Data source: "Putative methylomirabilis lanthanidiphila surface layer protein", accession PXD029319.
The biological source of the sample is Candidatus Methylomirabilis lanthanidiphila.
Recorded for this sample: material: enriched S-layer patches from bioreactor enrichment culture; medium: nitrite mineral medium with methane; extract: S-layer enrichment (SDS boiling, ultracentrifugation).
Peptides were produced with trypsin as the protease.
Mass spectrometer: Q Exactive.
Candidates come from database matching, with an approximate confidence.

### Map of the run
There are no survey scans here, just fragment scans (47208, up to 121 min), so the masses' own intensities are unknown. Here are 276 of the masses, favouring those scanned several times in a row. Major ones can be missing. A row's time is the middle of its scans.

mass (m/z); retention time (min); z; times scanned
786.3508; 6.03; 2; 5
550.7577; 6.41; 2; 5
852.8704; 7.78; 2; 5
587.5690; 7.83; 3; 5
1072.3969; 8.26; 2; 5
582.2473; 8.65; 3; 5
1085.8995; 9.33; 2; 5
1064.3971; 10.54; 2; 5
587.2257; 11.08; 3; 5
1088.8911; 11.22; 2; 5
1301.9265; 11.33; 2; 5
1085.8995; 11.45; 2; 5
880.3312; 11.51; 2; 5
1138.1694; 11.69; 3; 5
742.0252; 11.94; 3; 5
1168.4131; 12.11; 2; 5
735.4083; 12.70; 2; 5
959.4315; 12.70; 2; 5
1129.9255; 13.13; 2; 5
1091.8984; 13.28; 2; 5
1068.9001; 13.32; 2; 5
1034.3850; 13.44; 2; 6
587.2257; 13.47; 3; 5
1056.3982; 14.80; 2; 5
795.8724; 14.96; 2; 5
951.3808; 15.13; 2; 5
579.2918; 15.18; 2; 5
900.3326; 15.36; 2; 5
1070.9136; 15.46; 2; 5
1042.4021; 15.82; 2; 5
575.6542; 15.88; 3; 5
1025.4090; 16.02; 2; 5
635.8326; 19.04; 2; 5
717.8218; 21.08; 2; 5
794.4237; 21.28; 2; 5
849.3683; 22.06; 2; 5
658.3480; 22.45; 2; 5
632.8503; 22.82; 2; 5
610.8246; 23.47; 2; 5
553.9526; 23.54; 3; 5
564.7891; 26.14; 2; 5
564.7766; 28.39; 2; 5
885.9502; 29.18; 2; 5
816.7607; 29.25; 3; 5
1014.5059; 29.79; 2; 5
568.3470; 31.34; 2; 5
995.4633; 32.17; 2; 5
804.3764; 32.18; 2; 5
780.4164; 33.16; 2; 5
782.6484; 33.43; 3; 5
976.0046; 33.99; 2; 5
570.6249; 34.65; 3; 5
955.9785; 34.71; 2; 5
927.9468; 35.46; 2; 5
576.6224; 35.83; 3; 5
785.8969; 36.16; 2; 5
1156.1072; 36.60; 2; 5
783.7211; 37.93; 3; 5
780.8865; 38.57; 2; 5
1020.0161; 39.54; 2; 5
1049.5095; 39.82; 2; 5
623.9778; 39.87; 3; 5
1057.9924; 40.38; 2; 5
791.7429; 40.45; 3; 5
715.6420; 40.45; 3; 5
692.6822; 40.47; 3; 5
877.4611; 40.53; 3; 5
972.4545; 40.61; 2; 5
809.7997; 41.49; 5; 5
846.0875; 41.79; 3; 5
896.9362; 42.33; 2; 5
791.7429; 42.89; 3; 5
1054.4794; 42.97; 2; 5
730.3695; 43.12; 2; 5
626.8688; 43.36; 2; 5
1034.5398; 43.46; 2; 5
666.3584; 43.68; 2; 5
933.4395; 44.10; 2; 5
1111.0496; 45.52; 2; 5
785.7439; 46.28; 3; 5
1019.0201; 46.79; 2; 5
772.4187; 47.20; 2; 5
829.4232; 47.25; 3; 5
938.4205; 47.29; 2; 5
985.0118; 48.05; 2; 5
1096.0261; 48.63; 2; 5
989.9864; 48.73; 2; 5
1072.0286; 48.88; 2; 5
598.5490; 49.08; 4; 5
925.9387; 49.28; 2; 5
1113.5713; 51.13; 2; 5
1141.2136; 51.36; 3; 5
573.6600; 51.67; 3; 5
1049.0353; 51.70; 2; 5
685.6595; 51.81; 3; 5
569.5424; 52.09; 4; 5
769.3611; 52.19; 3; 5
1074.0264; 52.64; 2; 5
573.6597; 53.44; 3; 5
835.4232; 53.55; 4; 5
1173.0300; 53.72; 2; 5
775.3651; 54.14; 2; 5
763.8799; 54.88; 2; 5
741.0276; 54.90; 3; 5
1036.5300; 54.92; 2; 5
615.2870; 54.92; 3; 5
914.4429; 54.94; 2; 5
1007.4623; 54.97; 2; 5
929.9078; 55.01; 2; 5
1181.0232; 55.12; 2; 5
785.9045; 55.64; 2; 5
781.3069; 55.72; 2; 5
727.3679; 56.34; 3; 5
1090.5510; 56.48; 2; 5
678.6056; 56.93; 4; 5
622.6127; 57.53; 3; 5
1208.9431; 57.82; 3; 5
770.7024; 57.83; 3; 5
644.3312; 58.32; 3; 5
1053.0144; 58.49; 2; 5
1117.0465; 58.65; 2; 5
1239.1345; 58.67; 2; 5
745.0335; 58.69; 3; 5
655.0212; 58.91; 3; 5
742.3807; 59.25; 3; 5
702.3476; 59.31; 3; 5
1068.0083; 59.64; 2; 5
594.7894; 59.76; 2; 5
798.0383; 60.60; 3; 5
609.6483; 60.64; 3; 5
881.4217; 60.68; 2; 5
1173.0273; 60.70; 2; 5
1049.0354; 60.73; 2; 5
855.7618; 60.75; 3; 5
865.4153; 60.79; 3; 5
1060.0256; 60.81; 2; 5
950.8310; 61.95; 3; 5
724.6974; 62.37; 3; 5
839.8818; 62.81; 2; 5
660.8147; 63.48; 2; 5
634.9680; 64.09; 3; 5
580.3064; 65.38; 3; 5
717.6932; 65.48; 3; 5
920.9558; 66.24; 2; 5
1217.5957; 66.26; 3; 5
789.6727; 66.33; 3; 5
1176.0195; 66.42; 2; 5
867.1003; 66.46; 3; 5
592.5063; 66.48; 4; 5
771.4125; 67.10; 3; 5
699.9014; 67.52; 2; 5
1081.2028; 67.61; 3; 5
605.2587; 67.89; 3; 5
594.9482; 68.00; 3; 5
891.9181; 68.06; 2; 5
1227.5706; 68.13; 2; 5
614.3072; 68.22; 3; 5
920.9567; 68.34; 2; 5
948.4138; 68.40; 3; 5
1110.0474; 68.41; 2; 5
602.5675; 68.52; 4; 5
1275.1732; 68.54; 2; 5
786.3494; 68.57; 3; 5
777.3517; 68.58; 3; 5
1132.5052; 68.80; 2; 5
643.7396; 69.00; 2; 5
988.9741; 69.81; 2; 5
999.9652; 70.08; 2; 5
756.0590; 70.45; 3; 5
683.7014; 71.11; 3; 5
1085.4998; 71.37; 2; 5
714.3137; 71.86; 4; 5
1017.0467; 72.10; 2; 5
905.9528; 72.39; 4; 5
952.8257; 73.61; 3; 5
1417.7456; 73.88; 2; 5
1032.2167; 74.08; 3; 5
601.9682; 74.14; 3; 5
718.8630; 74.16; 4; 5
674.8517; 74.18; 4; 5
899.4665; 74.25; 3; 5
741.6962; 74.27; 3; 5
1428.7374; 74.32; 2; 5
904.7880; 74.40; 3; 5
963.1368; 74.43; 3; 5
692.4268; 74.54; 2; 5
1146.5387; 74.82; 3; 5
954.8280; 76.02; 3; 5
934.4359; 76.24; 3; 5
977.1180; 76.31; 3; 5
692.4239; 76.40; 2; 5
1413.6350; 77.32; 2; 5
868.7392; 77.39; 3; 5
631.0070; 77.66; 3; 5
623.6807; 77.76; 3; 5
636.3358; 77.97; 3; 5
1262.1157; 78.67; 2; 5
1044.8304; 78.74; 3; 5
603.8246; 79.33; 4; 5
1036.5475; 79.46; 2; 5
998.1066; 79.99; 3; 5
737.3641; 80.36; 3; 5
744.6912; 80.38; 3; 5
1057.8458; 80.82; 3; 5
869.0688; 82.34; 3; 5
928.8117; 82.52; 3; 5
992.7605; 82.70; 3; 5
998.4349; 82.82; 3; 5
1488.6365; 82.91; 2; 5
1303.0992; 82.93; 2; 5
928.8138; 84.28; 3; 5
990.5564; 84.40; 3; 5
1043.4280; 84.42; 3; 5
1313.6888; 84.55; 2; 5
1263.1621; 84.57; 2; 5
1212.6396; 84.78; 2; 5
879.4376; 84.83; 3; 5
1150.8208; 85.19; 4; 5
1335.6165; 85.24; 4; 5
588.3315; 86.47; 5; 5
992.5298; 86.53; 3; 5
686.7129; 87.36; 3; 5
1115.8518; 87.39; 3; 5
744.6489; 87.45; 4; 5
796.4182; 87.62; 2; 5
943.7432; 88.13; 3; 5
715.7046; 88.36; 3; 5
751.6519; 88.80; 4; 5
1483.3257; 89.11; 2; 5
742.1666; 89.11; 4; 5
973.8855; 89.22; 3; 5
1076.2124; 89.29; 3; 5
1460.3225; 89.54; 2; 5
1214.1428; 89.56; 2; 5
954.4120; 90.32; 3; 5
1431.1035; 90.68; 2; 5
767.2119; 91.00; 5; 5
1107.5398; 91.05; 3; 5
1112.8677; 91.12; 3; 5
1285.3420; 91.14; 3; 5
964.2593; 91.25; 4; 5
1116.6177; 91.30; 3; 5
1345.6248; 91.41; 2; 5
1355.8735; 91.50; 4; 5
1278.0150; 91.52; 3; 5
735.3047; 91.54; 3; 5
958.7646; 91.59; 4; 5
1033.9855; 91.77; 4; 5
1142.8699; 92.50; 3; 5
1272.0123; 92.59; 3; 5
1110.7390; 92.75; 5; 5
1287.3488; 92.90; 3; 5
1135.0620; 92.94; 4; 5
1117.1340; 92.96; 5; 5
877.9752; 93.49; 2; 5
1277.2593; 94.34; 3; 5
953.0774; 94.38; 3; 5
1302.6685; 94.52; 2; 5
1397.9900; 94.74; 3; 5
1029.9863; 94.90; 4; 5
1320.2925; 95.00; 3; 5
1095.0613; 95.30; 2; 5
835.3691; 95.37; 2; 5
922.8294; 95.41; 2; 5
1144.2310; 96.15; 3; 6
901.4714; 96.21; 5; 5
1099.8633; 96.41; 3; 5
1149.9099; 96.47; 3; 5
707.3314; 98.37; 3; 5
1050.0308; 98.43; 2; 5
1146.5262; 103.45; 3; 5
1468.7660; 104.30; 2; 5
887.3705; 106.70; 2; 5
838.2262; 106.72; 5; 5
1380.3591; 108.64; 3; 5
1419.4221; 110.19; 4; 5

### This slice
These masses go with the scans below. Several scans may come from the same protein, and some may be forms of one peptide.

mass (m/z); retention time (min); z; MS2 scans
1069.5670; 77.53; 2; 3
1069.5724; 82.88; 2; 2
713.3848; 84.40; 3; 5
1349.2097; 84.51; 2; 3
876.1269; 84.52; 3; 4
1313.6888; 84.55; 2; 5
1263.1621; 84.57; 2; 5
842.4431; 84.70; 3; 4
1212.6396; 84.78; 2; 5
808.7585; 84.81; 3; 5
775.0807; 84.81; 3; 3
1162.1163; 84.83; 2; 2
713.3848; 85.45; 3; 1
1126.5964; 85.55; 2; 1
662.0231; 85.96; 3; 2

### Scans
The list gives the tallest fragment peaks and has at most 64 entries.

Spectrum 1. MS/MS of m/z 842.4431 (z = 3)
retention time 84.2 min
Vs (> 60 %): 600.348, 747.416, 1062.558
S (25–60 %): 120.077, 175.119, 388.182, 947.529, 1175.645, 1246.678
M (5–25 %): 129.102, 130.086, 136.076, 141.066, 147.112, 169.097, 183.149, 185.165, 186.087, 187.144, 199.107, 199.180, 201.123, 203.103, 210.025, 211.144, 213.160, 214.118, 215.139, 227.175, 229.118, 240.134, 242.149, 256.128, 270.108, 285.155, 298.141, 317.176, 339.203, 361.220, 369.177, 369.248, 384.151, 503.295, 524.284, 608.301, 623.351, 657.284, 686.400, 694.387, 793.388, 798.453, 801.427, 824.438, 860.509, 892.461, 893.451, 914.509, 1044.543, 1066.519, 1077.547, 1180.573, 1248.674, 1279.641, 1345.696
First choice: TTANPGDPLQANVAIDSLFPAASVR - very high
Protein: IPTL-CTERM protein sorting domain-containing protein (MELA_00855, A0A564ZIL9)
Peak labels: y1 at 175.119; y3 at 361.220; y5 at 503.295; y6 at 600.348; y7 at 747.416; y8 at 860.509; y9 at 947.529; y10 at 1062.558; y11 at 1175.645; y12 at 1246.678; b2 at 203.103; b4 at 388.182; b7 at 657.284; b11 at 1066.519; b12 at 1180.573; b13 at 1279.641; y10-H2O at 1044.543; b3-H2O at 256.128; int(PA) at 169.097; int(PL-CO) at 183.149; int(AN) at 186.087; int(SL) at 201.123; int(PL) at 211.144; int(NV) at 214.118; int(ID) at 229.118; int(PAA) at 240.134; int(LQ) at 242.149; int(PGD) at 270.108; int(ANV) at 285.155; int(PLQ) at 339.203; int(NPGD) at 384.151; int(PLQAN) at 524.284; int(PGDPLQ) at 608.301; int(PLQANV) at 623.351

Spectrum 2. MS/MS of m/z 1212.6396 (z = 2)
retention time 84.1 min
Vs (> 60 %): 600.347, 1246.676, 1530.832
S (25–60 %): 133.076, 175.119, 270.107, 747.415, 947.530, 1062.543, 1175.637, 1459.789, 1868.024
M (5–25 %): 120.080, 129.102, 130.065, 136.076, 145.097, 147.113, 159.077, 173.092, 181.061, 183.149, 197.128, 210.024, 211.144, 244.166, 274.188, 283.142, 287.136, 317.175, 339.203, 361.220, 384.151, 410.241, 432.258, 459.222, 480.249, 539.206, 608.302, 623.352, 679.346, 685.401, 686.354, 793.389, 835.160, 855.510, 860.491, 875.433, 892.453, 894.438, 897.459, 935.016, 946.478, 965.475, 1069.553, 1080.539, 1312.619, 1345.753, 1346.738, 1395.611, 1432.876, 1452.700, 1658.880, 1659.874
Compared with scan 1, the neutral mass is about 101.04 Da lighter. Shared peaks include scan 1's y1, y3, y6, y7, y8, y9, y11 and y12. Shifted by that mass: that scan's b4 to 287.136 (b3 here), b11 to 965.475 (b10 here).
First choice: TANPGDPLQANVAIDSLFPAASVR - very high
Protein: IPTL-CTERM protein sorting domain-containing protein (MELA_00855, A0A564ZIL9)
Peak labels: y1 at 175.119; y2 at 274.188; y3 at 361.220; y4 at 432.258; y6 at 600.347; y7 at 747.415; y8 at 860.491; y9 at 947.530; y11 at 1175.637; y12 at 1246.676; y13 at 1345.753; y14 at 1459.789; y15 at 1530.832; y16 at 1658.880; y18^2 at 935.016; y21^2 at 1069.553; b2 at 173.092; b3 at 287.136; b9 at 894.438; b10 at 965.475; b3-NH3 at 270.107; b6-NH3 at 539.206; a2 at 145.097; int(AS) at 159.077; int(PL-CO) at 183.149; int(PL) at 211.144; int(ANP) at 283.142; int(PLQ) at 339.203; int(NPGD) at 384.151; int(PLQA) at 410.241; int(PGDPL) at 480.249; int(PGDPLQ) at 608.302; int(PLQANV) at 623.352; immonium F at 120.080; y16+i at 1659.874

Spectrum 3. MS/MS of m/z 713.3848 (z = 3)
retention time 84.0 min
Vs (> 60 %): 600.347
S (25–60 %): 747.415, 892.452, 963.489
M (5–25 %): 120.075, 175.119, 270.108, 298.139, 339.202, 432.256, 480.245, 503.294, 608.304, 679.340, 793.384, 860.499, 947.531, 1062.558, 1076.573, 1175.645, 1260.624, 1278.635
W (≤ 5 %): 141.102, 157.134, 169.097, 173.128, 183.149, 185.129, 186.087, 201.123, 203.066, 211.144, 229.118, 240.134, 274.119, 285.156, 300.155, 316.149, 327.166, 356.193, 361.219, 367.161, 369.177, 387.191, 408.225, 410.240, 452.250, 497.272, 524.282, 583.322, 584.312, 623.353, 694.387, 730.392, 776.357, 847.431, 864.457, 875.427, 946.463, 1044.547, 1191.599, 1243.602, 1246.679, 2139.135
Relative to scan 2, this peptide measures about 286.13 Da lighter. The peaks in common include that scan's y3, y4, y6, y7, y8, y9, y11 and y12. Shifted by that mass: that scan's b9 to 608.304 (b6 here), b10 to 679.340 (b7 here).
First choice: PGDPLQANVAIDSLFPAASVR - very high
Protein: IPTL-CTERM protein sorting domain-containing protein (MELA_00855, A0A564ZIL9)
Peak labels: y1 at 175.119; y3 at 361.219; y4 at 432.256; y5 at 503.294; y6 at 600.347; y7 at 747.415; y8 at 860.499; y9 at 947.531; y10 at 1062.558; y11 at 1175.645; y12 at 1246.679; y14^2 at 730.392; b3 at 270.108; b4 at 367.161; b5 at 480.245; b6 at 608.304; b7 at 679.340; b8 at 793.384; b9 at 892.452; b10 at 963.489; b11 at 1076.573; b12 at 1191.599; b13 at 1278.635; y6-NH3 at 583.322; y10-H2O at 1044.547; b8-NH3 at 776.357; b9-NH3 at 875.427; b10-NH3 at 946.463; b13-H2O at 1260.624; a5 at 452.250; a9 at 864.457; int(PA-CO) at 141.102; int(AI-CO) at 157.134; int(PA) at 169.097; int(SL-CO) at 173.128; int(PL-CO) at 183.149; int(AI) at 185.129; int(AN) at 186.087; int(SL) at 201.123; int(DS) at 203.066; int(PL) at 211.144; int(ID) at 229.118; int(PAA) at 240.134; int(ANV) at 285.156; int(IDS-H2O) at 298.139; int(AID) at 300.155; int(IDS) at 316.149; int(PAAS) at 327.166; int(PLQ) at 339.202; int(ANVA) at 356.193; int(AIDS) at 387.191; int(PLQA) at 410.240; int(PLQAN) at 524.282; int(PLQANV) at 623.353

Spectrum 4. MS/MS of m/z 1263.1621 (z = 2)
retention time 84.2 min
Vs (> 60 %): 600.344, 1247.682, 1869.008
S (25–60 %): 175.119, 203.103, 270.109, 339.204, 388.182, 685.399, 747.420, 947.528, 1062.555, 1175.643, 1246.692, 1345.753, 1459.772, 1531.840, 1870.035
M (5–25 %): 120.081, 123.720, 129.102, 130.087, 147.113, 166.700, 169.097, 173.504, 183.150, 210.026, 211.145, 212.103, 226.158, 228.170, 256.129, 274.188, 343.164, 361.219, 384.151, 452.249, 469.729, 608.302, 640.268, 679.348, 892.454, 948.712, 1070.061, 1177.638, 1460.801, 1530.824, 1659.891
The same neutral mass as scan 1, in a different charge state and at about the same time. Recurring here: that scan's y1, y3, y6, y7, y9, y10, y11 and y12.
First choice: TTANPGDPLQANVAIDSLFPAASVR - very high
Protein: IPTL-CTERM protein sorting domain-containing protein (MELA_00855, A0A564ZIL9)
Peak labels: y1 at 175.119; y2 at 274.188; y3 at 361.219; y6 at 600.344; y7 at 747.420; y9 at 947.528; y10 at 1062.555; y11 at 1175.643; y12 at 1246.692; y13 at 1345.753; y14 at 1459.772; y15 at 1530.824; y18 at 1869.008; b2 at 203.103; b4 at 388.182; b3-H2O at 256.129; b7-NH3 at 640.268; int(PA) at 169.097; int(PL-CO) at 183.150; int(PL) at 211.145; int(NP) at 212.103; int(PGD) at 270.109; int(PLQ) at 339.204; int(NPGD) at 384.151; int(PGDPLQ) at 608.302; immonium F at 120.081; y15+i at 1531.840

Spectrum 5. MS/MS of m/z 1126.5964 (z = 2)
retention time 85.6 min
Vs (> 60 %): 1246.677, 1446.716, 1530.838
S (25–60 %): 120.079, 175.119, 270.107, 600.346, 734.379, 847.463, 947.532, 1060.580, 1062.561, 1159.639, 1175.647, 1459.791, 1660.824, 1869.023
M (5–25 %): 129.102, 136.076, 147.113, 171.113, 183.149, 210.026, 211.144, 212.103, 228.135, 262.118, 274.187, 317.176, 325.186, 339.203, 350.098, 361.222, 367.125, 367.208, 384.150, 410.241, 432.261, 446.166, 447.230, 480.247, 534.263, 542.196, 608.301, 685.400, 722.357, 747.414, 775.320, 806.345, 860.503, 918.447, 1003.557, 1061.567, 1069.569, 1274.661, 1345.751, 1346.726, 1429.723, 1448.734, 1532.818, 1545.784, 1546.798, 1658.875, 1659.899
Relative to scan 3, the neutral mass is about 114.05 Da heavier. The peaks in common include scan 3's y4, y6, y7, y8, y9, y10, y11 and y12. Shifted by that mass: scan 3's b3 to 384.150 (b4 here), b6 to 722.357 (b7 here).
First choice: NPGDPLQANVAIDSLFPAASVR - very high
Protein: IPTL-CTERM protein sorting domain-containing protein (MELA_00855, A0A564ZIL9)
Peak labels: y1 at 175.119; y2 at 274.187; y3 at 361.222; y4 at 432.261; y6 at 600.346; y7 at 747.414; y8 at 860.503; y9 at 947.532; y10 at 1062.561; y11 at 1175.647; y12 at 1246.677; y13 at 1345.751; y14 at 1459.791; y15 at 1530.838; y16 at 1658.875; y18 at 1869.023; y21^2 at 1069.569; b2 at 212.103; b4 at 384.150; b7 at 722.357; b4-NH3 at 367.125; int(VA) at 171.113; int(PL-CO) at 183.149; int(PL) at 211.144; int(PGD) at 270.107; int(PLQ) at 339.203; int(PLQA) at 410.241; int(PGDPL) at 480.247; int(PGDPLQ) at 608.301; immonium F at 120.079

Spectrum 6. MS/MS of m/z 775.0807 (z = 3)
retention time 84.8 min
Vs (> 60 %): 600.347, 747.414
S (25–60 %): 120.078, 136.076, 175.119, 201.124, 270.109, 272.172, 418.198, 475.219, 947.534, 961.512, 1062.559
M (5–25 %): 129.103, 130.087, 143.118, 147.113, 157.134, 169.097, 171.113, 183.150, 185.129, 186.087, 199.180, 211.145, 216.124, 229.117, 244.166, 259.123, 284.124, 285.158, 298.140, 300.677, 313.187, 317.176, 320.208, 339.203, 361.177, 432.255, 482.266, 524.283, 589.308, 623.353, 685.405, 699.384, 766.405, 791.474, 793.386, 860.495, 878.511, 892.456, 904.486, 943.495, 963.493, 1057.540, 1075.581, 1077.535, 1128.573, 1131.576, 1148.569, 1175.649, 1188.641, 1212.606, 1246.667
Compared with scan 5, the neutral mass is about 71.04 Da heavier. Shared peaks include that scan's y4, y6, y7, y8, y9, y10, y11 and y12. Moved by the same mass: that scan's b7 to 793.386 (b8 here).
First choice: ANPGDPLQANVAIDSLFPAASVR - very high
Protein: IPTL-CTERM protein sorting domain-containing protein (MELA_00855, A0A564ZIL9)
Peak labels: y1 at 175.119; y4 at 432.255; y6 at 600.347; y6^2 at 300.677; y7 at 747.414; y8 at 860.495; y9 at 947.534; y10 at 1062.559; y11 at 1175.649; y12 at 1246.667; b2 at 186.087; b8 at 793.386; b11 at 1077.535; b12 at 1148.569; int(PGD) at 270.109; int(ANV) at 285.158; int(LQA) at 313.187; int(PLQ) at 339.203; int(PLQAN) at 524.283; int(PLQANV) at 623.353

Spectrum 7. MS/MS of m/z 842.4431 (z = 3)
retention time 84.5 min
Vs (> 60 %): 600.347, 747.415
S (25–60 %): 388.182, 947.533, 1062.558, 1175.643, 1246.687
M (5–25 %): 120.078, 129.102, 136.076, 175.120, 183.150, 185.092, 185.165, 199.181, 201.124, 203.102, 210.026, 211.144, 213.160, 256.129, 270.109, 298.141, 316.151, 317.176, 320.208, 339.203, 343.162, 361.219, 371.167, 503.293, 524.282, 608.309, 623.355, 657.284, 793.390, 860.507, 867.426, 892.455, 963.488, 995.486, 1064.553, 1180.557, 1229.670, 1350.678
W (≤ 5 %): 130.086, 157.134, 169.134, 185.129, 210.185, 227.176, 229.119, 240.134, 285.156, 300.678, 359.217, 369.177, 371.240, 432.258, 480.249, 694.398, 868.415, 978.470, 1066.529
The same precursor as scan 1 and at about the same time. The peaks in common include that scan's y5, y6, y7, y8, y9, y10, y11 and y12.
First choice: TTANPGDPLQANVAIDSLFPAASVR - very high
Protein: IPTL-CTERM protein sorting domain-containing protein (MELA_00855, A0A564ZIL9)
Peak labels: y1 at 175.120; y3 at 361.219; y4 at 432.258; y5 at 503.293; y6 at 600.347; y6^2 at 300.678; y7 at 747.415; y8 at 860.507; y9 at 947.533; y10 at 1062.558; y11 at 1175.643; y12 at 1246.687; b2 at 203.102; b4 at 388.182; b7 at 657.284; b9 at 867.426; b10 at 995.486; b11 at 1066.529; b12 at 1180.557; b14 at 1350.678; y12-NH3 at 1229.670; b2-H2O at 185.092; b3-H2O at 256.129; b10-NH3 at 978.470; int(AI-CO) at 157.134; int(PL-CO) at 183.150; int(AI) at 185.129; int(SL) at 201.124; int(PL) at 211.144; int(ID) at 229.119; int(PAA) at 240.134; int(PGD) at 270.109; int(ANV) at 285.156; int(IDS-H2O) at 298.141; int(IDS) at 316.151; int(PLQ) at 339.203; int(PGDPL) at 480.249; int(PLQAN) at 524.282; int(PGDPLQ) at 608.309; int(PLQANV) at 623.355; immonium F at 120.078

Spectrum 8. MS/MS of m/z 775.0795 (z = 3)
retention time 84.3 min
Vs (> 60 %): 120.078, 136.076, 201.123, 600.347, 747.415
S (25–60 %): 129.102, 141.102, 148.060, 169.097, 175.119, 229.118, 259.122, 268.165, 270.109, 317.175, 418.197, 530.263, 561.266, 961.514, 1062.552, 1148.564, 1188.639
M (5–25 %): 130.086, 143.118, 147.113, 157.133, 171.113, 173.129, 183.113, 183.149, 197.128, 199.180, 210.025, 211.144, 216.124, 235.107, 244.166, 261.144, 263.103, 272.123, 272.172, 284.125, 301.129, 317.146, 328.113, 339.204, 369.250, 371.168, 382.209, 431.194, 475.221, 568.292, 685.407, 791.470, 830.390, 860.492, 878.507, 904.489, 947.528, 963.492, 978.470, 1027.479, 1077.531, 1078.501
The same precursor as scan 6. Shared peaks include that scan's b11, b12, y1, y6, y7, y8, y9 and y10.
First choice: ANPGDPLQANVAIDSLFPAASVR - high
Protein: IPTL-CTERM protein sorting domain-containing protein (MELA_00855, A0A564ZIL9)
Peak labels: y1 at 175.119; y6 at 600.347; y7 at 747.415; y8 at 860.492; y9 at 947.528; y10 at 1062.552; b10 at 978.470; b11 at 1077.531; b12 at 1148.564; int(PGD) at 270.109; int(PLQ) at 339.204; immonium F at 120.078

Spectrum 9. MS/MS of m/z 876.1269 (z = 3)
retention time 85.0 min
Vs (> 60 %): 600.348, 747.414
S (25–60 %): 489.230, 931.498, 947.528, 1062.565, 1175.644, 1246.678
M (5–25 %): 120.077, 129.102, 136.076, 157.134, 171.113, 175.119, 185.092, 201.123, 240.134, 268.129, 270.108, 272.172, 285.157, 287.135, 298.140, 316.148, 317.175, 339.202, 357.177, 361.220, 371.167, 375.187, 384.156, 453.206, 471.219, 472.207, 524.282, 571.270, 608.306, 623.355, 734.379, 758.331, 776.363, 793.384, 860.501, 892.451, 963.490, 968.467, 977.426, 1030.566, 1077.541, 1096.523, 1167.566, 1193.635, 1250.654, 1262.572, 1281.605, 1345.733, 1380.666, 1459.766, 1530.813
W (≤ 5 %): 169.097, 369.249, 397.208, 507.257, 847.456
Compared with scan 4, this peptide measures about 101.05 Da heavier. The peaks in common include scan 4's y6, y7, y9, y10, y11, y12, y13 and y15. Shifted by that mass: that scan's b4 to 489.230 (b5 here).
First choice: TTTANPGDPLQANVAIDSLFPAASVR - very high
Protein: IPTL-CTERM protein sorting domain-containing protein (MELA_00855, A0A564ZIL9)
Peak labels: y1 at 175.119; y3 at 361.220; y6 at 600.348; y7 at 747.414; y8 at 860.501; y9 at 947.528; y10 at 1062.565; y11 at 1175.644; y12 at 1246.678; y13 at 1345.733; y15 at 1530.813; b4 at 375.187; b5 at 489.230; b8 at 758.331; b10 at 968.467; b11 at 1096.523; b12 at 1167.566; b13 at 1281.605; b14 at 1380.666; b2-H2O at 185.092; b4-H2O at 357.177; b5-H2O at 471.219; b5-NH3 at 472.207; int(PA) at 169.097; int(VA) at 171.113; int(SL) at 201.123; int(PAA) at 240.134; int(PGD) at 270.108; int(ANV) at 285.157; int(TAN) at 287.135; int(IDS-H2O) at 298.140; int(IDS) at 316.148; int(PLQ) at 339.202; int(PLQAN) at 524.282; int(PGDPLQ) at 608.306; int(PLQANV) at 623.355

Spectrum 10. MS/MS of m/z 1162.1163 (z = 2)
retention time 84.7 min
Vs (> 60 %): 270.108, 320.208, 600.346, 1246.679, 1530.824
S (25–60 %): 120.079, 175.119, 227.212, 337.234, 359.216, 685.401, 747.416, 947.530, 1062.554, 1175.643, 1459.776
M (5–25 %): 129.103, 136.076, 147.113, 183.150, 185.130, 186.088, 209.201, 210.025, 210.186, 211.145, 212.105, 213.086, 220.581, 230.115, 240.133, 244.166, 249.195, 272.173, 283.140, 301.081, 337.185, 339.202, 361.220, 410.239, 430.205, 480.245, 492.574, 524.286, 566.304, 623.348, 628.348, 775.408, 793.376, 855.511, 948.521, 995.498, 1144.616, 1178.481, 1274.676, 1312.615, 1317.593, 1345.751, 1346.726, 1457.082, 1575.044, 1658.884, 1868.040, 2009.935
Same neutral mass as scan 8, at another charge and at about the same time. Shared peaks include scan 8's y1, y6, y7, y9 and y10.
First choice: ANPGDPLQANVAIDSLFPAASVR - very high
Protein: IPTL-CTERM protein sorting domain-containing protein (MELA_00855, A0A564ZIL9)
Peak labels: y1 at 175.119; y3 at 361.220; y6 at 600.346; y7 at 747.416; y9 at 947.530; y10 at 1062.554; y11 at 1175.643; y12 at 1246.679; y13 at 1345.751; y14 at 1459.776; y15 at 1530.824; y16 at 1658.884; b2 at 186.088; b3 at 283.140; b8 at 793.376; int(PL-CO) at 183.150; int(AI) at 185.130; int(PL) at 211.145; int(NP) at 212.105; int(DP) at 213.086; int(AAS) at 230.115; int(PAA) at 240.133; int(PGD) at 270.108; int(PLQ) at 339.202; int(PLQA) at 410.239; int(PGDPL) at 480.245; int(PLQAN) at 524.286; int(PLQANV) at 623.348; immonium F at 120.079

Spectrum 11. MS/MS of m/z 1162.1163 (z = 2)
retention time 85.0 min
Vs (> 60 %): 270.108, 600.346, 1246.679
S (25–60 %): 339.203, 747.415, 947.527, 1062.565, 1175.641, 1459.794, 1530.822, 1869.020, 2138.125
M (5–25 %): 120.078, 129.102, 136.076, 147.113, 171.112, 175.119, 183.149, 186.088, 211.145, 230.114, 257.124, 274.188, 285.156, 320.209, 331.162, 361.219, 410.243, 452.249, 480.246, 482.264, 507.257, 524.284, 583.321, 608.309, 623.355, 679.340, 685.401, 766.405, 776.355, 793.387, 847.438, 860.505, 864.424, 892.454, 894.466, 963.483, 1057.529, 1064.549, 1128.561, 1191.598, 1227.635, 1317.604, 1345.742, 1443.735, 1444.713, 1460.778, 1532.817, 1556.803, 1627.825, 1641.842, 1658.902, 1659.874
Same precursor as scan 10 and at about the same time. Recurring here: scan 10's y9, y10, y11, y12, y13, y14, y15 and y16.
First choice: ANPGDPLQANVAIDSLFPAASVR - very high
Protein: IPTL-CTERM protein sorting domain-containing protein (MELA_00855, A0A564ZIL9)
Peak labels: y1 at 175.119; y2 at 274.188; y3 at 361.219; y6 at 600.346; y7 at 747.415; y8 at 860.505; y9 at 947.527; y10 at 1062.565; y11 at 1175.641; y12 at 1246.679; y13 at 1345.742; y14 at 1459.794; y15 at 1530.822; y16 at 1658.902; y18 at 1869.020; y21 at 2138.125; b2 at 186.088; b8 at 793.387; b9 at 864.424; y6-NH3 at 583.321; y16-NH3 at 1641.842; b8-NH3 at 776.355; int(VA) at 171.112; int(PL-CO) at 183.149; int(PL) at 211.145; int(AAS) at 230.114; int(PGD) at 270.108; int(ANV) at 285.156; int(PLQ) at 339.203; int(PLQA) at 410.243; int(PGDPL) at 480.246; int(PLQAN) at 524.284; int(PLQANV) at 623.355; immonium F at 120.078

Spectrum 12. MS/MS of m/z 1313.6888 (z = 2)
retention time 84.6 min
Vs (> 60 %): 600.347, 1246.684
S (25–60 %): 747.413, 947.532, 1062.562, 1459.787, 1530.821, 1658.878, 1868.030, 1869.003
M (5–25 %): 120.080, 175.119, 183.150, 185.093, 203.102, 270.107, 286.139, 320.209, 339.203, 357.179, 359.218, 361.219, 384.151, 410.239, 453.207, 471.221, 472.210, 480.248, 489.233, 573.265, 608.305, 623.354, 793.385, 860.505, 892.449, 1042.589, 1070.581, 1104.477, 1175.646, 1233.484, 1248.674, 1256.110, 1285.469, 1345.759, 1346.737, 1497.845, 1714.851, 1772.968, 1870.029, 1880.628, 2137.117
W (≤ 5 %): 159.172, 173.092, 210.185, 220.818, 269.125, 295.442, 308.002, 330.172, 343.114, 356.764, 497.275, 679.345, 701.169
The same neutral mass as scan 9, in a different charge state and at about the same time. Recurring here: that scan's y7, y8, y9, y10, y11, y12, y13 and y15.
First choice: TTTANPGDPLQANVAIDSLFPAASVR - very high
Protein: IPTL-CTERM protein sorting domain-containing protein (MELA_00855, A0A564ZIL9)
Peak labels: y1 at 175.119; y3 at 361.219; y6 at 600.347; y7 at 747.413; y8 at 860.505; y9 at 947.532; y10 at 1062.562; y11 at 1175.646; y12 at 1246.684; y13 at 1345.759; y14 at 1459.787; y15 at 1530.821; y16 at 1658.878; y18 at 1869.003; b2 at 203.102; b5 at 489.233; b2-H2O at 185.093; b3-H2O at 286.139; b4-H2O at 357.179; b5-H2O at 471.221; b5-NH3 at 472.210; int(TA) at 173.092; int(NPG) at 269.125; int(PGD) at 270.107; int(PLQ) at 339.203; int(NPGD) at 384.151; int(PLQA) at 410.239; int(PGDPL) at 480.248; int(PGDPLQ) at 608.305; int(PLQANV) at 623.354; immonium F at 120.080

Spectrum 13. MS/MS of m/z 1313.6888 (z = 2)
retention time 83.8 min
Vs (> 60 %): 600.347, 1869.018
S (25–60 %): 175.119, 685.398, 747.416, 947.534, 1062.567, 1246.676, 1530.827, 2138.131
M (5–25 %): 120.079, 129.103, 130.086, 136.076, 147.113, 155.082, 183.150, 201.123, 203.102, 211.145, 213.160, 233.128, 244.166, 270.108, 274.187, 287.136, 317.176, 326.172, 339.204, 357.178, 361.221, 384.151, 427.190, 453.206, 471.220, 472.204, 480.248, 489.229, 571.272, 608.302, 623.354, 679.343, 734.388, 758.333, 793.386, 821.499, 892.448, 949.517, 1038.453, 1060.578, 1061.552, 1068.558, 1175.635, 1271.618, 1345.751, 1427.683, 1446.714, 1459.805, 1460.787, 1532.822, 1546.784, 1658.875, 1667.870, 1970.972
Same precursor as scan 12. The peaks in common include scan 12's y10, y11, y12, y13, y14, y15, y16 and y18.
First choice: TTTANPGDPLQANVAIDSLFPAASVR - very high
Protein: IPTL-CTERM protein sorting domain-containing protein (MELA_00855, A0A564ZIL9)
Peak labels: y1 at 175.119; y2 at 274.187; y3 at 361.221; y6 at 600.347; y7 at 747.416; y9 at 947.534; y10 at 1062.567; y11 at 1175.635; y12 at 1246.676; y13 at 1345.751; y14 at 1459.805; y15 at 1530.827; y16 at 1658.875; y18 at 1869.018; y21 at 2138.131; b2 at 203.102; b5 at 489.229; b8 at 758.333; y21-H2O^2 at 1060.578; b4-H2O at 357.178; b5-H2O at 471.220; b5-NH3 at 472.204; b16-H2O at 1546.784; int(PG) at 155.082; int(PL-CO) at 183.150; int(SL) at 201.123; int(PL) at 211.145; int(PGD) at 270.108; int(TAN) at 287.136; int(DPL) at 326.172; int(PLQ) at 339.204; int(NPGD) at 384.151; int(PGDPL) at 480.248; int(PGDPLQ) at 608.302; int(PLQANV) at 623.354; immonium F at 120.079

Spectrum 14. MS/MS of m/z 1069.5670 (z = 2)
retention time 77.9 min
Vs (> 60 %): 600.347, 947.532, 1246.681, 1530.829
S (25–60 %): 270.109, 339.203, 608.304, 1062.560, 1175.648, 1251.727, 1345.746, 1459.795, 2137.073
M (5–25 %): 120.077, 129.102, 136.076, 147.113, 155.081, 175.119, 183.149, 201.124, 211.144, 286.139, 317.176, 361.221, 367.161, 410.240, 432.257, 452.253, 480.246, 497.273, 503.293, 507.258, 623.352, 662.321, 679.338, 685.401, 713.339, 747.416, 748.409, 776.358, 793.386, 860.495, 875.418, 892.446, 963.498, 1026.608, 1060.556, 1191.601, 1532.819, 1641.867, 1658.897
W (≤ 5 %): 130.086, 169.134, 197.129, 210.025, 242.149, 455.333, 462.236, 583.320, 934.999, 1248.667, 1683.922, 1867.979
The same neutral mass as scan 3, in a different charge state, but 6 min earlier. Shared peaks include scan 3's y5, y6, y7, y8, y9, y10, y11 and y12.
First choice: PGDPLQANVAIDSLFPAASVR - very high
Protein: IPTL-CTERM protein sorting domain-containing protein (MELA_00855, A0A564ZIL9)
Peak labels: y1 at 175.119; y3 at 361.221; y4 at 432.257; y5 at 503.293; y6 at 600.347; y7 at 747.416; y8 at 860.495; y9 at 947.532; y10 at 1062.560; y11 at 1175.648; y12 at 1246.681; y13 at 1345.746; y14 at 1459.795; y15 at 1530.829; y16 at 1658.897; b2 at 155.081; b3 at 270.109; b4 at 367.161; b5 at 480.246; b6 at 608.304; b7 at 679.338; b8 at 793.386; b9 at 892.446; b10 at 963.498; b12 at 1191.601; y6-NH3 at 583.320; y16-NH3 at 1641.867; b5-H2O at 462.236; b7-NH3 at 662.321; b8-NH3 at 776.358; b9-NH3 at 875.418; a5 at 452.253; p-H2O^2 at 1060.556; int(PL-CO) at 183.149; int(SL) at 201.124; int(PL) at 211.144; int(LQ) at 242.149; int(PLQ) at 339.203; int(PLQA) at 410.240; int(PLQANV) at 623.352

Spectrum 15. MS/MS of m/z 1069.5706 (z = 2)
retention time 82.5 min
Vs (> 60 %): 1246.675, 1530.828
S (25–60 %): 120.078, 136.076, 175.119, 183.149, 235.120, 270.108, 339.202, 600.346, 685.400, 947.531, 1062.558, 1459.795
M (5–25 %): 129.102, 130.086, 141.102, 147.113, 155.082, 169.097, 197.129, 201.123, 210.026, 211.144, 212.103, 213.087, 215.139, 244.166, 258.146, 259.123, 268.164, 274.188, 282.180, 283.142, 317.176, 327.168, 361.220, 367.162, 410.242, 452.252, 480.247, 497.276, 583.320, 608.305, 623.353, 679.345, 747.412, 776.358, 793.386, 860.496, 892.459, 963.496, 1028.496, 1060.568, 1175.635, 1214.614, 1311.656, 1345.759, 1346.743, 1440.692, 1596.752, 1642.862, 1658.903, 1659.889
Same neutral mass as scan 3, at another charge. Shared peaks include scan 3's y3, y6, y7, y8, y9, y10, y11 and y12.
First choice: PGDPLQANVAIDSLFPAASVR - very high
Protein: IPTL-CTERM protein sorting domain-containing protein (MELA_00855, A0A564ZIL9)
Peak labels: y1 at 175.119; y2 at 274.188; y3 at 361.220; y6 at 600.346; y7 at 747.412; y8 at 860.496; y9 at 947.531; y10 at 1062.558; y11 at 1175.635; y12 at 1246.675; y13 at 1345.759; y14 at 1459.795; y15 at 1530.828; y16 at 1658.903; b2 at 155.082; b3 at 270.108; b4 at 367.162; b5 at 480.247; b6 at 608.305; b7 at 679.345; b8 at 793.386; b9 at 892.459; b10 at 963.496; y6-NH3 at 583.320; b8-NH3 at 776.358; a5 at 452.252; p-H2O^2 at 1060.568; int(PA-CO) at 141.102; int(PA) at 169.097; int(PL-CO) at 183.149; int(SL) at 201.123; int(PL) at 211.144; int(DP) at 213.087; int(ASV) at 258.146; int(PAAS) at 327.168; int(PLQ) at 339.202; int(PLQA) at 410.242; int(PLQANV) at 623.353; immonium F at 120.078

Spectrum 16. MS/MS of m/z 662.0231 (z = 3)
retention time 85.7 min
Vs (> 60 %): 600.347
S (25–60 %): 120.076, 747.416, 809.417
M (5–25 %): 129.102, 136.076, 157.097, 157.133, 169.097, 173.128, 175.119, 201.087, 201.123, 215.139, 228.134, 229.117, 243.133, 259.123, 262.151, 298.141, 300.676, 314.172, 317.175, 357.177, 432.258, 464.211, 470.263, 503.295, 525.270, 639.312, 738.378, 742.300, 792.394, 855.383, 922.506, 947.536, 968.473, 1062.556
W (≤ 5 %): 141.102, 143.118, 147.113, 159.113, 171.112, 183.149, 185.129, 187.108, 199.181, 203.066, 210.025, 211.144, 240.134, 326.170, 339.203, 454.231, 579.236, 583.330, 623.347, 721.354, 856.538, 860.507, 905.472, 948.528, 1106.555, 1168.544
Against scan 14, this peptide measures about 154.07 Da lighter. The peaks in common include scan 14's y1, y4, y5, y6, y7, y8, y9 and y10. Shifted by that mass: scan 14's b5 to 326.170 (b3 here), b6 to 454.231 (b4 here), b7 to 525.270 (b5 here), b8 to 639.312 (b6 here), b9 to 738.378 (b7 here).
First choice: DPLQANVAIDSLFPAASVR - very high
Protein: IPTL-CTERM protein sorting domain-containing protein (MELA_00855, A0A564ZIL9)
Peak labels: y1 at 175.119; y4 at 432.258; y5 at 503.295; y6 at 600.347; y6^2 at 300.676; y7 at 747.416; y8 at 860.507; y9 at 947.536; y10 at 1062.556; b3 at 326.170; b4 at 454.231; b5 at 525.270; b6 at 639.312; b7 at 738.378; b8 at 809.417; b9 at 922.506; y6-NH3 at 583.330; b7-NH3 at 721.354; b8-NH3 at 792.394; b9-NH3 at 905.472; b11-H2O at 1106.555; int(PA-CO) at 141.102; int(VA-CO) at 143.118; int(AI-CO) at 157.133; int(SV-CO) at 159.113; int(PA) at 169.097; int(VA) at 171.112; int(SL-CO) at 173.128; int(PL-CO) at 183.149; int(AI) at 185.129; int(SV) at 187.108; int(SL) at 201.123; int(DS) at 203.066; int(PL) at 211.144; int(ID) at 229.117; int(PAA) at 240.134; int(PLQ) at 339.203

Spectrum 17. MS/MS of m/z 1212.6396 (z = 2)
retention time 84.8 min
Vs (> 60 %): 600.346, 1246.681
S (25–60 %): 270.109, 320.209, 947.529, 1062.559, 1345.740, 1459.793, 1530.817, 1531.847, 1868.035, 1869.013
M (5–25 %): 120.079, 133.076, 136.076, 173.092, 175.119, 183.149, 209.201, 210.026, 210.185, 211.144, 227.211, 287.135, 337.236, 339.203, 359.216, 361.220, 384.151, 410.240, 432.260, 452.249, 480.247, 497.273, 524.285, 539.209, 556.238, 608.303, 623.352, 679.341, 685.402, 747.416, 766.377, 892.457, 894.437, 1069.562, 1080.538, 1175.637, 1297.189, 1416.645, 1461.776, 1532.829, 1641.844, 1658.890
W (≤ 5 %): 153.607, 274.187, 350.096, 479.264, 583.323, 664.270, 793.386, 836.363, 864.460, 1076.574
The same precursor as scan 2. Recurring here: that scan's y9, y11, y12, y13, y14, y15, y16 and y21^2.
First choice: TANPGDPLQANVAIDSLFPAASVR - very high
Protein: IPTL-CTERM protein sorting domain-containing protein (MELA_00855, A0A564ZIL9)
Peak labels: y1 at 175.119; y2 at 274.187; y3 at 361.220; y4 at 432.260; y6 at 600.346; y7 at 747.416; y9 at 947.529; y10 at 1062.559; y11 at 1175.637; y12 at 1246.681; y13 at 1345.740; y14 at 1459.793; y15 at 1530.817; y16 at 1658.890; y18 at 1869.013; y21^2 at 1069.562; b2 at 173.092; b3 at 287.135; b6 at 556.238; b8 at 766.377; b9 at 894.437; y6-NH3 at 583.323; y16-NH3 at 1641.844; b3-NH3 at 270.109; b6-NH3 at 539.209; int(PL-CO) at 183.149; int(PL) at 211.144; int(PLQ) at 339.203; int(NPGD) at 384.151; int(PLQA) at 410.240; int(PGDPL) at 480.247; int(PLQAN) at 524.285; int(PGDPLQ) at 608.303; int(PLQANV) at 623.352; immonium F at 120.079

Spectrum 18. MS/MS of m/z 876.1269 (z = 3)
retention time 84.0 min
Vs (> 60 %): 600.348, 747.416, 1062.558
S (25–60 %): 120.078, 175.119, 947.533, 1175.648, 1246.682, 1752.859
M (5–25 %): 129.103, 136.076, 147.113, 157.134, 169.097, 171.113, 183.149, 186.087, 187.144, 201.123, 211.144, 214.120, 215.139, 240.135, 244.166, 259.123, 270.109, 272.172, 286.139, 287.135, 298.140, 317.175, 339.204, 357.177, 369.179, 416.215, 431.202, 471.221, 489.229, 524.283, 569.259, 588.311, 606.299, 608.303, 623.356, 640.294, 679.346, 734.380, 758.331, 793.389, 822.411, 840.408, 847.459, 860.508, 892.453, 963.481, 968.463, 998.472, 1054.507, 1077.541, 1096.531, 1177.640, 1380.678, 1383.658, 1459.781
Same precursor as scan 9. The peaks in common include that scan's y1, y6, y7, y8, y9, y10, y11 and y12.
First choice: TTTANPGDPLQANVAIDSLFPAASVR - very high
Protein: IPTL-CTERM protein sorting domain-containing protein (MELA_00855, A0A564ZIL9)
Peak labels: y1 at 175.119; y6 at 600.348; y7 at 747.416; y8 at 860.508; y9 at 947.533; y10 at 1062.558; y11 at 1175.648; y12 at 1246.682; y14 at 1459.781; b5 at 489.229; b8 at 758.331; b10 at 968.463; b11 at 1096.531; b14 at 1380.678; b3-H2O at 286.139; b4-H2O at 357.177; b5-H2O at 471.221; b6-NH3 at 569.259; int(PA) at 169.097; int(VA) at 171.113; int(PL-CO) at 183.149; int(AN) at 186.087; int(SL) at 201.123; int(PL) at 211.144; int(NV) at 214.120; int(PAA) at 240.135; int(PGD) at 270.109; int(TAN) at 287.135; int(PLQ) at 339.204; int(PLQAN) at 524.283; int(PGDPLQ) at 608.303; int(PLQANV) at 623.356

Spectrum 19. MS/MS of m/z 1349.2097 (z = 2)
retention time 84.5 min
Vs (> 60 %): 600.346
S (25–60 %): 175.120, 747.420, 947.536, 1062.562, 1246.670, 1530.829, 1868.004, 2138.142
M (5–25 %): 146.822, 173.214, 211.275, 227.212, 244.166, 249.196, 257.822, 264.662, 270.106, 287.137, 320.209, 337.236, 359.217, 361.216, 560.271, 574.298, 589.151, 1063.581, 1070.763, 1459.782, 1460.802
Relative to scan 12, the neutral mass is about 71.04 Da heavier. The peaks in common include that scan's y3, y6, y7, y9, y10, y12, y14 and y15. Shifted by that mass: that scan's b5 to 560.271 (b6 here).
First choice: ATTTANPGDPLQANVAIDSLFPAASVR - high
Protein: IPTL-CTERM protein sorting domain-containing protein (MELA_00855, A0A564ZIL9)
Peak labels: y1 at 175.120; y3 at 361.216; y6 at 600.346; y7 at 747.420; y9 at 947.536; y10 at 1062.562; y12 at 1246.670; y14 at 1459.782; y15 at 1530.829; y21 at 2138.142; b6 at 560.271; int(TAN) at 287.137

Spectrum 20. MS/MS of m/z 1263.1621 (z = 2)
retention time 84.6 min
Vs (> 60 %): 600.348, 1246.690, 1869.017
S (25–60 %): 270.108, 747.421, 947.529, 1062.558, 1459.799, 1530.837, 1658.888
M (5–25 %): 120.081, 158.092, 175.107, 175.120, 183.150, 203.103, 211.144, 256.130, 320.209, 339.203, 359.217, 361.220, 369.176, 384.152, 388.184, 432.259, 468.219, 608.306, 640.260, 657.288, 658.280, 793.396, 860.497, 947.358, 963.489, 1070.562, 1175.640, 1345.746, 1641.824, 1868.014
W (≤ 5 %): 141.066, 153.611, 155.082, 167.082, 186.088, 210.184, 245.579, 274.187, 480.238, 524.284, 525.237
The same precursor as scan 4 and at about the same time. The peaks in common include scan 4's y9, y10, y11, y12, y13, y14, y15 and y18.
First choice: TTANPGDPLQANVAIDSLFPAASVR - very high
Protein: IPTL-CTERM protein sorting domain-containing protein (MELA_00855, A0A564ZIL9)
Peak labels: y1 at 175.120; y2 at 274.187; y3 at 361.220; y4 at 432.259; y6 at 600.348; y7 at 747.421; y8 at 860.497; y9 at 947.529; y10 at 1062.558; y11 at 1175.640; y12 at 1246.690; y13 at 1345.746; y14 at 1459.799; y15 at 1530.837; y16 at 1658.888; y18 at 1869.017; b2 at 203.103; b4 at 388.184; b7 at 657.288; y1-NH3 at 158.092; b3-H2O at 256.130; b6-NH3 at 525.237; b7-NH3 at 640.260; a2 at 175.107; int(PG) at 155.082; int(PL-CO) at 183.150; int(AN) at 186.088; int(PL) at 211.144; int(PGD) at 270.108; int(PLQ) at 339.203; int(NPGD) at 384.152; int(PLQAN) at 524.284; int(PGDPLQ) at 608.306; immonium F at 120.081

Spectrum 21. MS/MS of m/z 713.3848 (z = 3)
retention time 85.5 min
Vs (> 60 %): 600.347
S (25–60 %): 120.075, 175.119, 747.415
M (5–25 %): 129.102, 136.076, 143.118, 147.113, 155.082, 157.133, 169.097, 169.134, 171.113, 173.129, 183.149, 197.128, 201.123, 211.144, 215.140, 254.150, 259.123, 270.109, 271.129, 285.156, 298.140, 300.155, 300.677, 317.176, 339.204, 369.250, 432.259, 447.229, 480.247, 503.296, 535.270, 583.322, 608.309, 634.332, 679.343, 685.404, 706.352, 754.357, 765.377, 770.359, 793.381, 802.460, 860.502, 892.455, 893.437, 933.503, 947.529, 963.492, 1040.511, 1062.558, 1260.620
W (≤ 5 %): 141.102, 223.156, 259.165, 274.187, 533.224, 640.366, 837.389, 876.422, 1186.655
Same precursor as scan 3. The peaks in common include scan 3's y1, y4, y5, y6, y7, y8, y9 and y10.
First choice: PGDPLQANVAIDSLFPAASVR - very high
Protein: IPTL-CTERM protein sorting domain-containing protein (MELA_00855, A0A564ZIL9)
Peak labels: y1 at 175.119; y2 at 274.187; y4 at 432.259; y5 at 503.296; y6 at 600.347; y6^2 at 300.677; y7 at 747.415; y8 at 860.502; y9 at 947.529; y10 at 1062.558; b2 at 155.082; b3 at 270.109; b5 at 480.247; b6 at 608.309; b7 at 679.343; b8 at 793.381; b9 at 892.455; b10 at 963.492; y6-NH3 at 583.322; b13-H2O at 1260.620; int(PA-CO) at 141.102; int(VA-CO) at 143.118; int(PA) at 169.097; int(VA) at 171.113; int(SL-CO) at 173.129; int(PL-CO) at 183.149; int(SL) at 201.123; int(PL) at 211.144; int(ANV) at 285.156; int(AID) at 300.155; int(PLQ) at 339.204

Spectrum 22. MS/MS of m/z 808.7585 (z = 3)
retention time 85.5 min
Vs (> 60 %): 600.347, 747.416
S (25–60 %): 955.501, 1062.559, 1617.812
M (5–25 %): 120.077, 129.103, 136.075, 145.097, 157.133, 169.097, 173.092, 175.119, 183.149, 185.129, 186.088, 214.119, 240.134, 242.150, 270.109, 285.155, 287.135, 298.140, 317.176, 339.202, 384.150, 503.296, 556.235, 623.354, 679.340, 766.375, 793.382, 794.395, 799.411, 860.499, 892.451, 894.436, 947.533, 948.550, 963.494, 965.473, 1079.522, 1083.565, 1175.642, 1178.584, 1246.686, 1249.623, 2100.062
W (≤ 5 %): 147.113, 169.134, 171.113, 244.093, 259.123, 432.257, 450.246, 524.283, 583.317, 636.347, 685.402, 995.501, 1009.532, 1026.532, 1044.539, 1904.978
The same neutral mass as scan 2, at another charge. Shared peaks include that scan's y1, y4, y6, y7, y8, y9, y11 and y12.
First choice: TANPGDPLQANVAIDSLFPAASVR - very high
Protein: IPTL-CTERM protein sorting domain-containing protein (MELA_00855, A0A564ZIL9)
Peak labels: y1 at 175.119; y4 at 432.257; y5 at 503.296; y6 at 600.347; y7 at 747.416; y8 at 860.499; y9 at 947.533; y10 at 1062.559; y11 at 1175.642; y12 at 1246.686; b2 at 173.092; b3 at 287.135; b6 at 556.235; b8 at 766.375; b9 at 894.436; b10 at 965.473; b11 at 1079.522; b12 at 1178.584; b13 at 1249.623; y6-NH3 at 583.317; y10-H2O at 1044.539; b3-NH3 at 270.109; a2 at 145.097; int(AI-CO) at 157.133; int(PA) at 169.097; int(VA) at 171.113; int(AI) at 185.129; int(AN) at 186.088; int(NV) at 214.119; int(PAA) at 240.134; int(LQ) at 242.150; int(ANV) at 285.155; int(PLQ) at 339.202; int(NPGD) at 384.150; int(PLQAN) at 524.283; int(PLQANV) at 623.354

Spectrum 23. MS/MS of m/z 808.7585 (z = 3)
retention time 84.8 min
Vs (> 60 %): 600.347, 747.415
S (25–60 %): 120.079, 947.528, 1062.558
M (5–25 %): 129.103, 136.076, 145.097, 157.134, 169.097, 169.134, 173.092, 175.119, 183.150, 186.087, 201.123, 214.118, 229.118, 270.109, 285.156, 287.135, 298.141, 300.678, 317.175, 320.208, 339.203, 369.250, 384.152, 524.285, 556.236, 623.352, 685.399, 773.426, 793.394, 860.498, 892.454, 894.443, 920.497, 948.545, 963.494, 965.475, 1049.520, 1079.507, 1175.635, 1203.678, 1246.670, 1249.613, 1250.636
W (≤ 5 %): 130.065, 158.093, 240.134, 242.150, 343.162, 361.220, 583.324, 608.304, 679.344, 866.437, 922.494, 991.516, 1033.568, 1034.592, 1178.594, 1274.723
The same precursor as scan 22. Shared peaks include that scan's y1, y6, y7, y8, y9, y10, y11 and y12.
First choice: TANPGDPLQANVAIDSLFPAASVR - very high
Protein: IPTL-CTERM protein sorting domain-containing protein (MELA_00855, A0A564ZIL9)
Peak labels: y1 at 175.119; y3 at 361.220; y6 at 600.347; y6^2 at 300.678; y7 at 747.415; y8 at 860.498; y9 at 947.528; y10 at 1062.558; y11 at 1175.635; y12 at 1246.670; b2 at 173.092; b3 at 287.135; b6 at 556.236; b9 at 894.443; b10 at 965.475; b11 at 1079.507; b12 at 1178.594; b13 at 1249.613; y1-NH3 at 158.093; y6-NH3 at 583.324; b3-NH3 at 270.109; a2 at 145.097; a9 at 866.437; int(PA) at 169.097; int(AN) at 186.087; int(SL) at 201.123; int(NV) at 214.118; int(ID) at 229.118; int(PAA) at 240.134; int(LQ) at 242.150; int(ANV) at 285.156; int(PLQ) at 339.203; int(NPGD) at 384.152; int(PLQAN) at 524.285; int(PGDPLQ) at 608.304; int(PLQANV) at 623.352; immonium F at 120.079

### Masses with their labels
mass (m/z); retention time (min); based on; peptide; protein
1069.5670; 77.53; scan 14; PGDPLQANVAIDSLFPAASVR; IPTL-CTERM protein sorting domain-containing protein (A0A564ZIL9)
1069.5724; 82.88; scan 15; PGDPLQANVAIDSLFPAASVR; IPTL-CTERM protein sorting domain-containing protein (A0A564ZIL9)
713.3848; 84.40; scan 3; PGDPLQANVAIDSLFPAASVR; IPTL-CTERM protein sorting domain-containing protein (A0A564ZIL9)
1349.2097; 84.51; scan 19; ATTTANPGDPLQANVAIDSLFPAASVR; IPTL-CTERM protein sorting domain-containing protein (A0A564ZIL9)
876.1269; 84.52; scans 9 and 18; TTTANPGDPLQANVAIDSLFPAASVR; IPTL-CTERM protein sorting domain-containing protein (A0A564ZIL9)
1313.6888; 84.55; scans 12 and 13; TTTANPGDPLQANVAIDSLFPAASVR; IPTL-CTERM protein sorting domain-containing protein (A0A564ZIL9)
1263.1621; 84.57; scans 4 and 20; TTANPGDPLQANVAIDSLFPAASVR; IPTL-CTERM protein sorting domain-containing protein (A0A564ZIL9)
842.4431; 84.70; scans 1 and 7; TTANPGDPLQANVAIDSLFPAASVR; IPTL-CTERM protein sorting domain-containing protein (A0A564ZIL9)
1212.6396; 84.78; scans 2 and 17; TANPGDPLQANVAIDSLFPAASVR; IPTL-CTERM protein sorting domain-containing protein (A0A564ZIL9)
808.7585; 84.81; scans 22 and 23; TANPGDPLQANVAIDSLFPAASVR; IPTL-CTERM protein sorting domain-containing protein (A0A564ZIL9)
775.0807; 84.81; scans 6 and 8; ANPGDPLQANVAIDSLFPAASVR; IPTL-CTERM protein sorting domain-containing protein (A0A564ZIL9)
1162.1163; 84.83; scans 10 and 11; ANPGDPLQANVAIDSLFPAASVR; IPTL-CTERM protein sorting domain-containing protein (A0A564ZIL9)
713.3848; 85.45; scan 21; PGDPLQANVAIDSLFPAASVR; IPTL-CTERM protein sorting domain-containing protein (A0A564ZIL9)
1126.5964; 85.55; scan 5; NPGDPLQANVAIDSLFPAASVR; IPTL-CTERM protein sorting domain-containing protein (A0A564ZIL9)
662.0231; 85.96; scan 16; DPLQANVAIDSLFPAASVR; IPTL-CTERM protein sorting domain-containing protein (A0A564ZIL9)

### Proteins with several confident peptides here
- Scans 1, 2, 3, 4, 5, 6, 7, 8, 9, 10, 11, 12, 13, 14, 15, 16, 17, 18, 19, 20, 21, 22 and 23: 8 peptides of IPTL-CTERM protein sorting domain-containing protein (MELA_00855, A0A564ZIL9). These scans cover residues 81-107 of its 316 residues.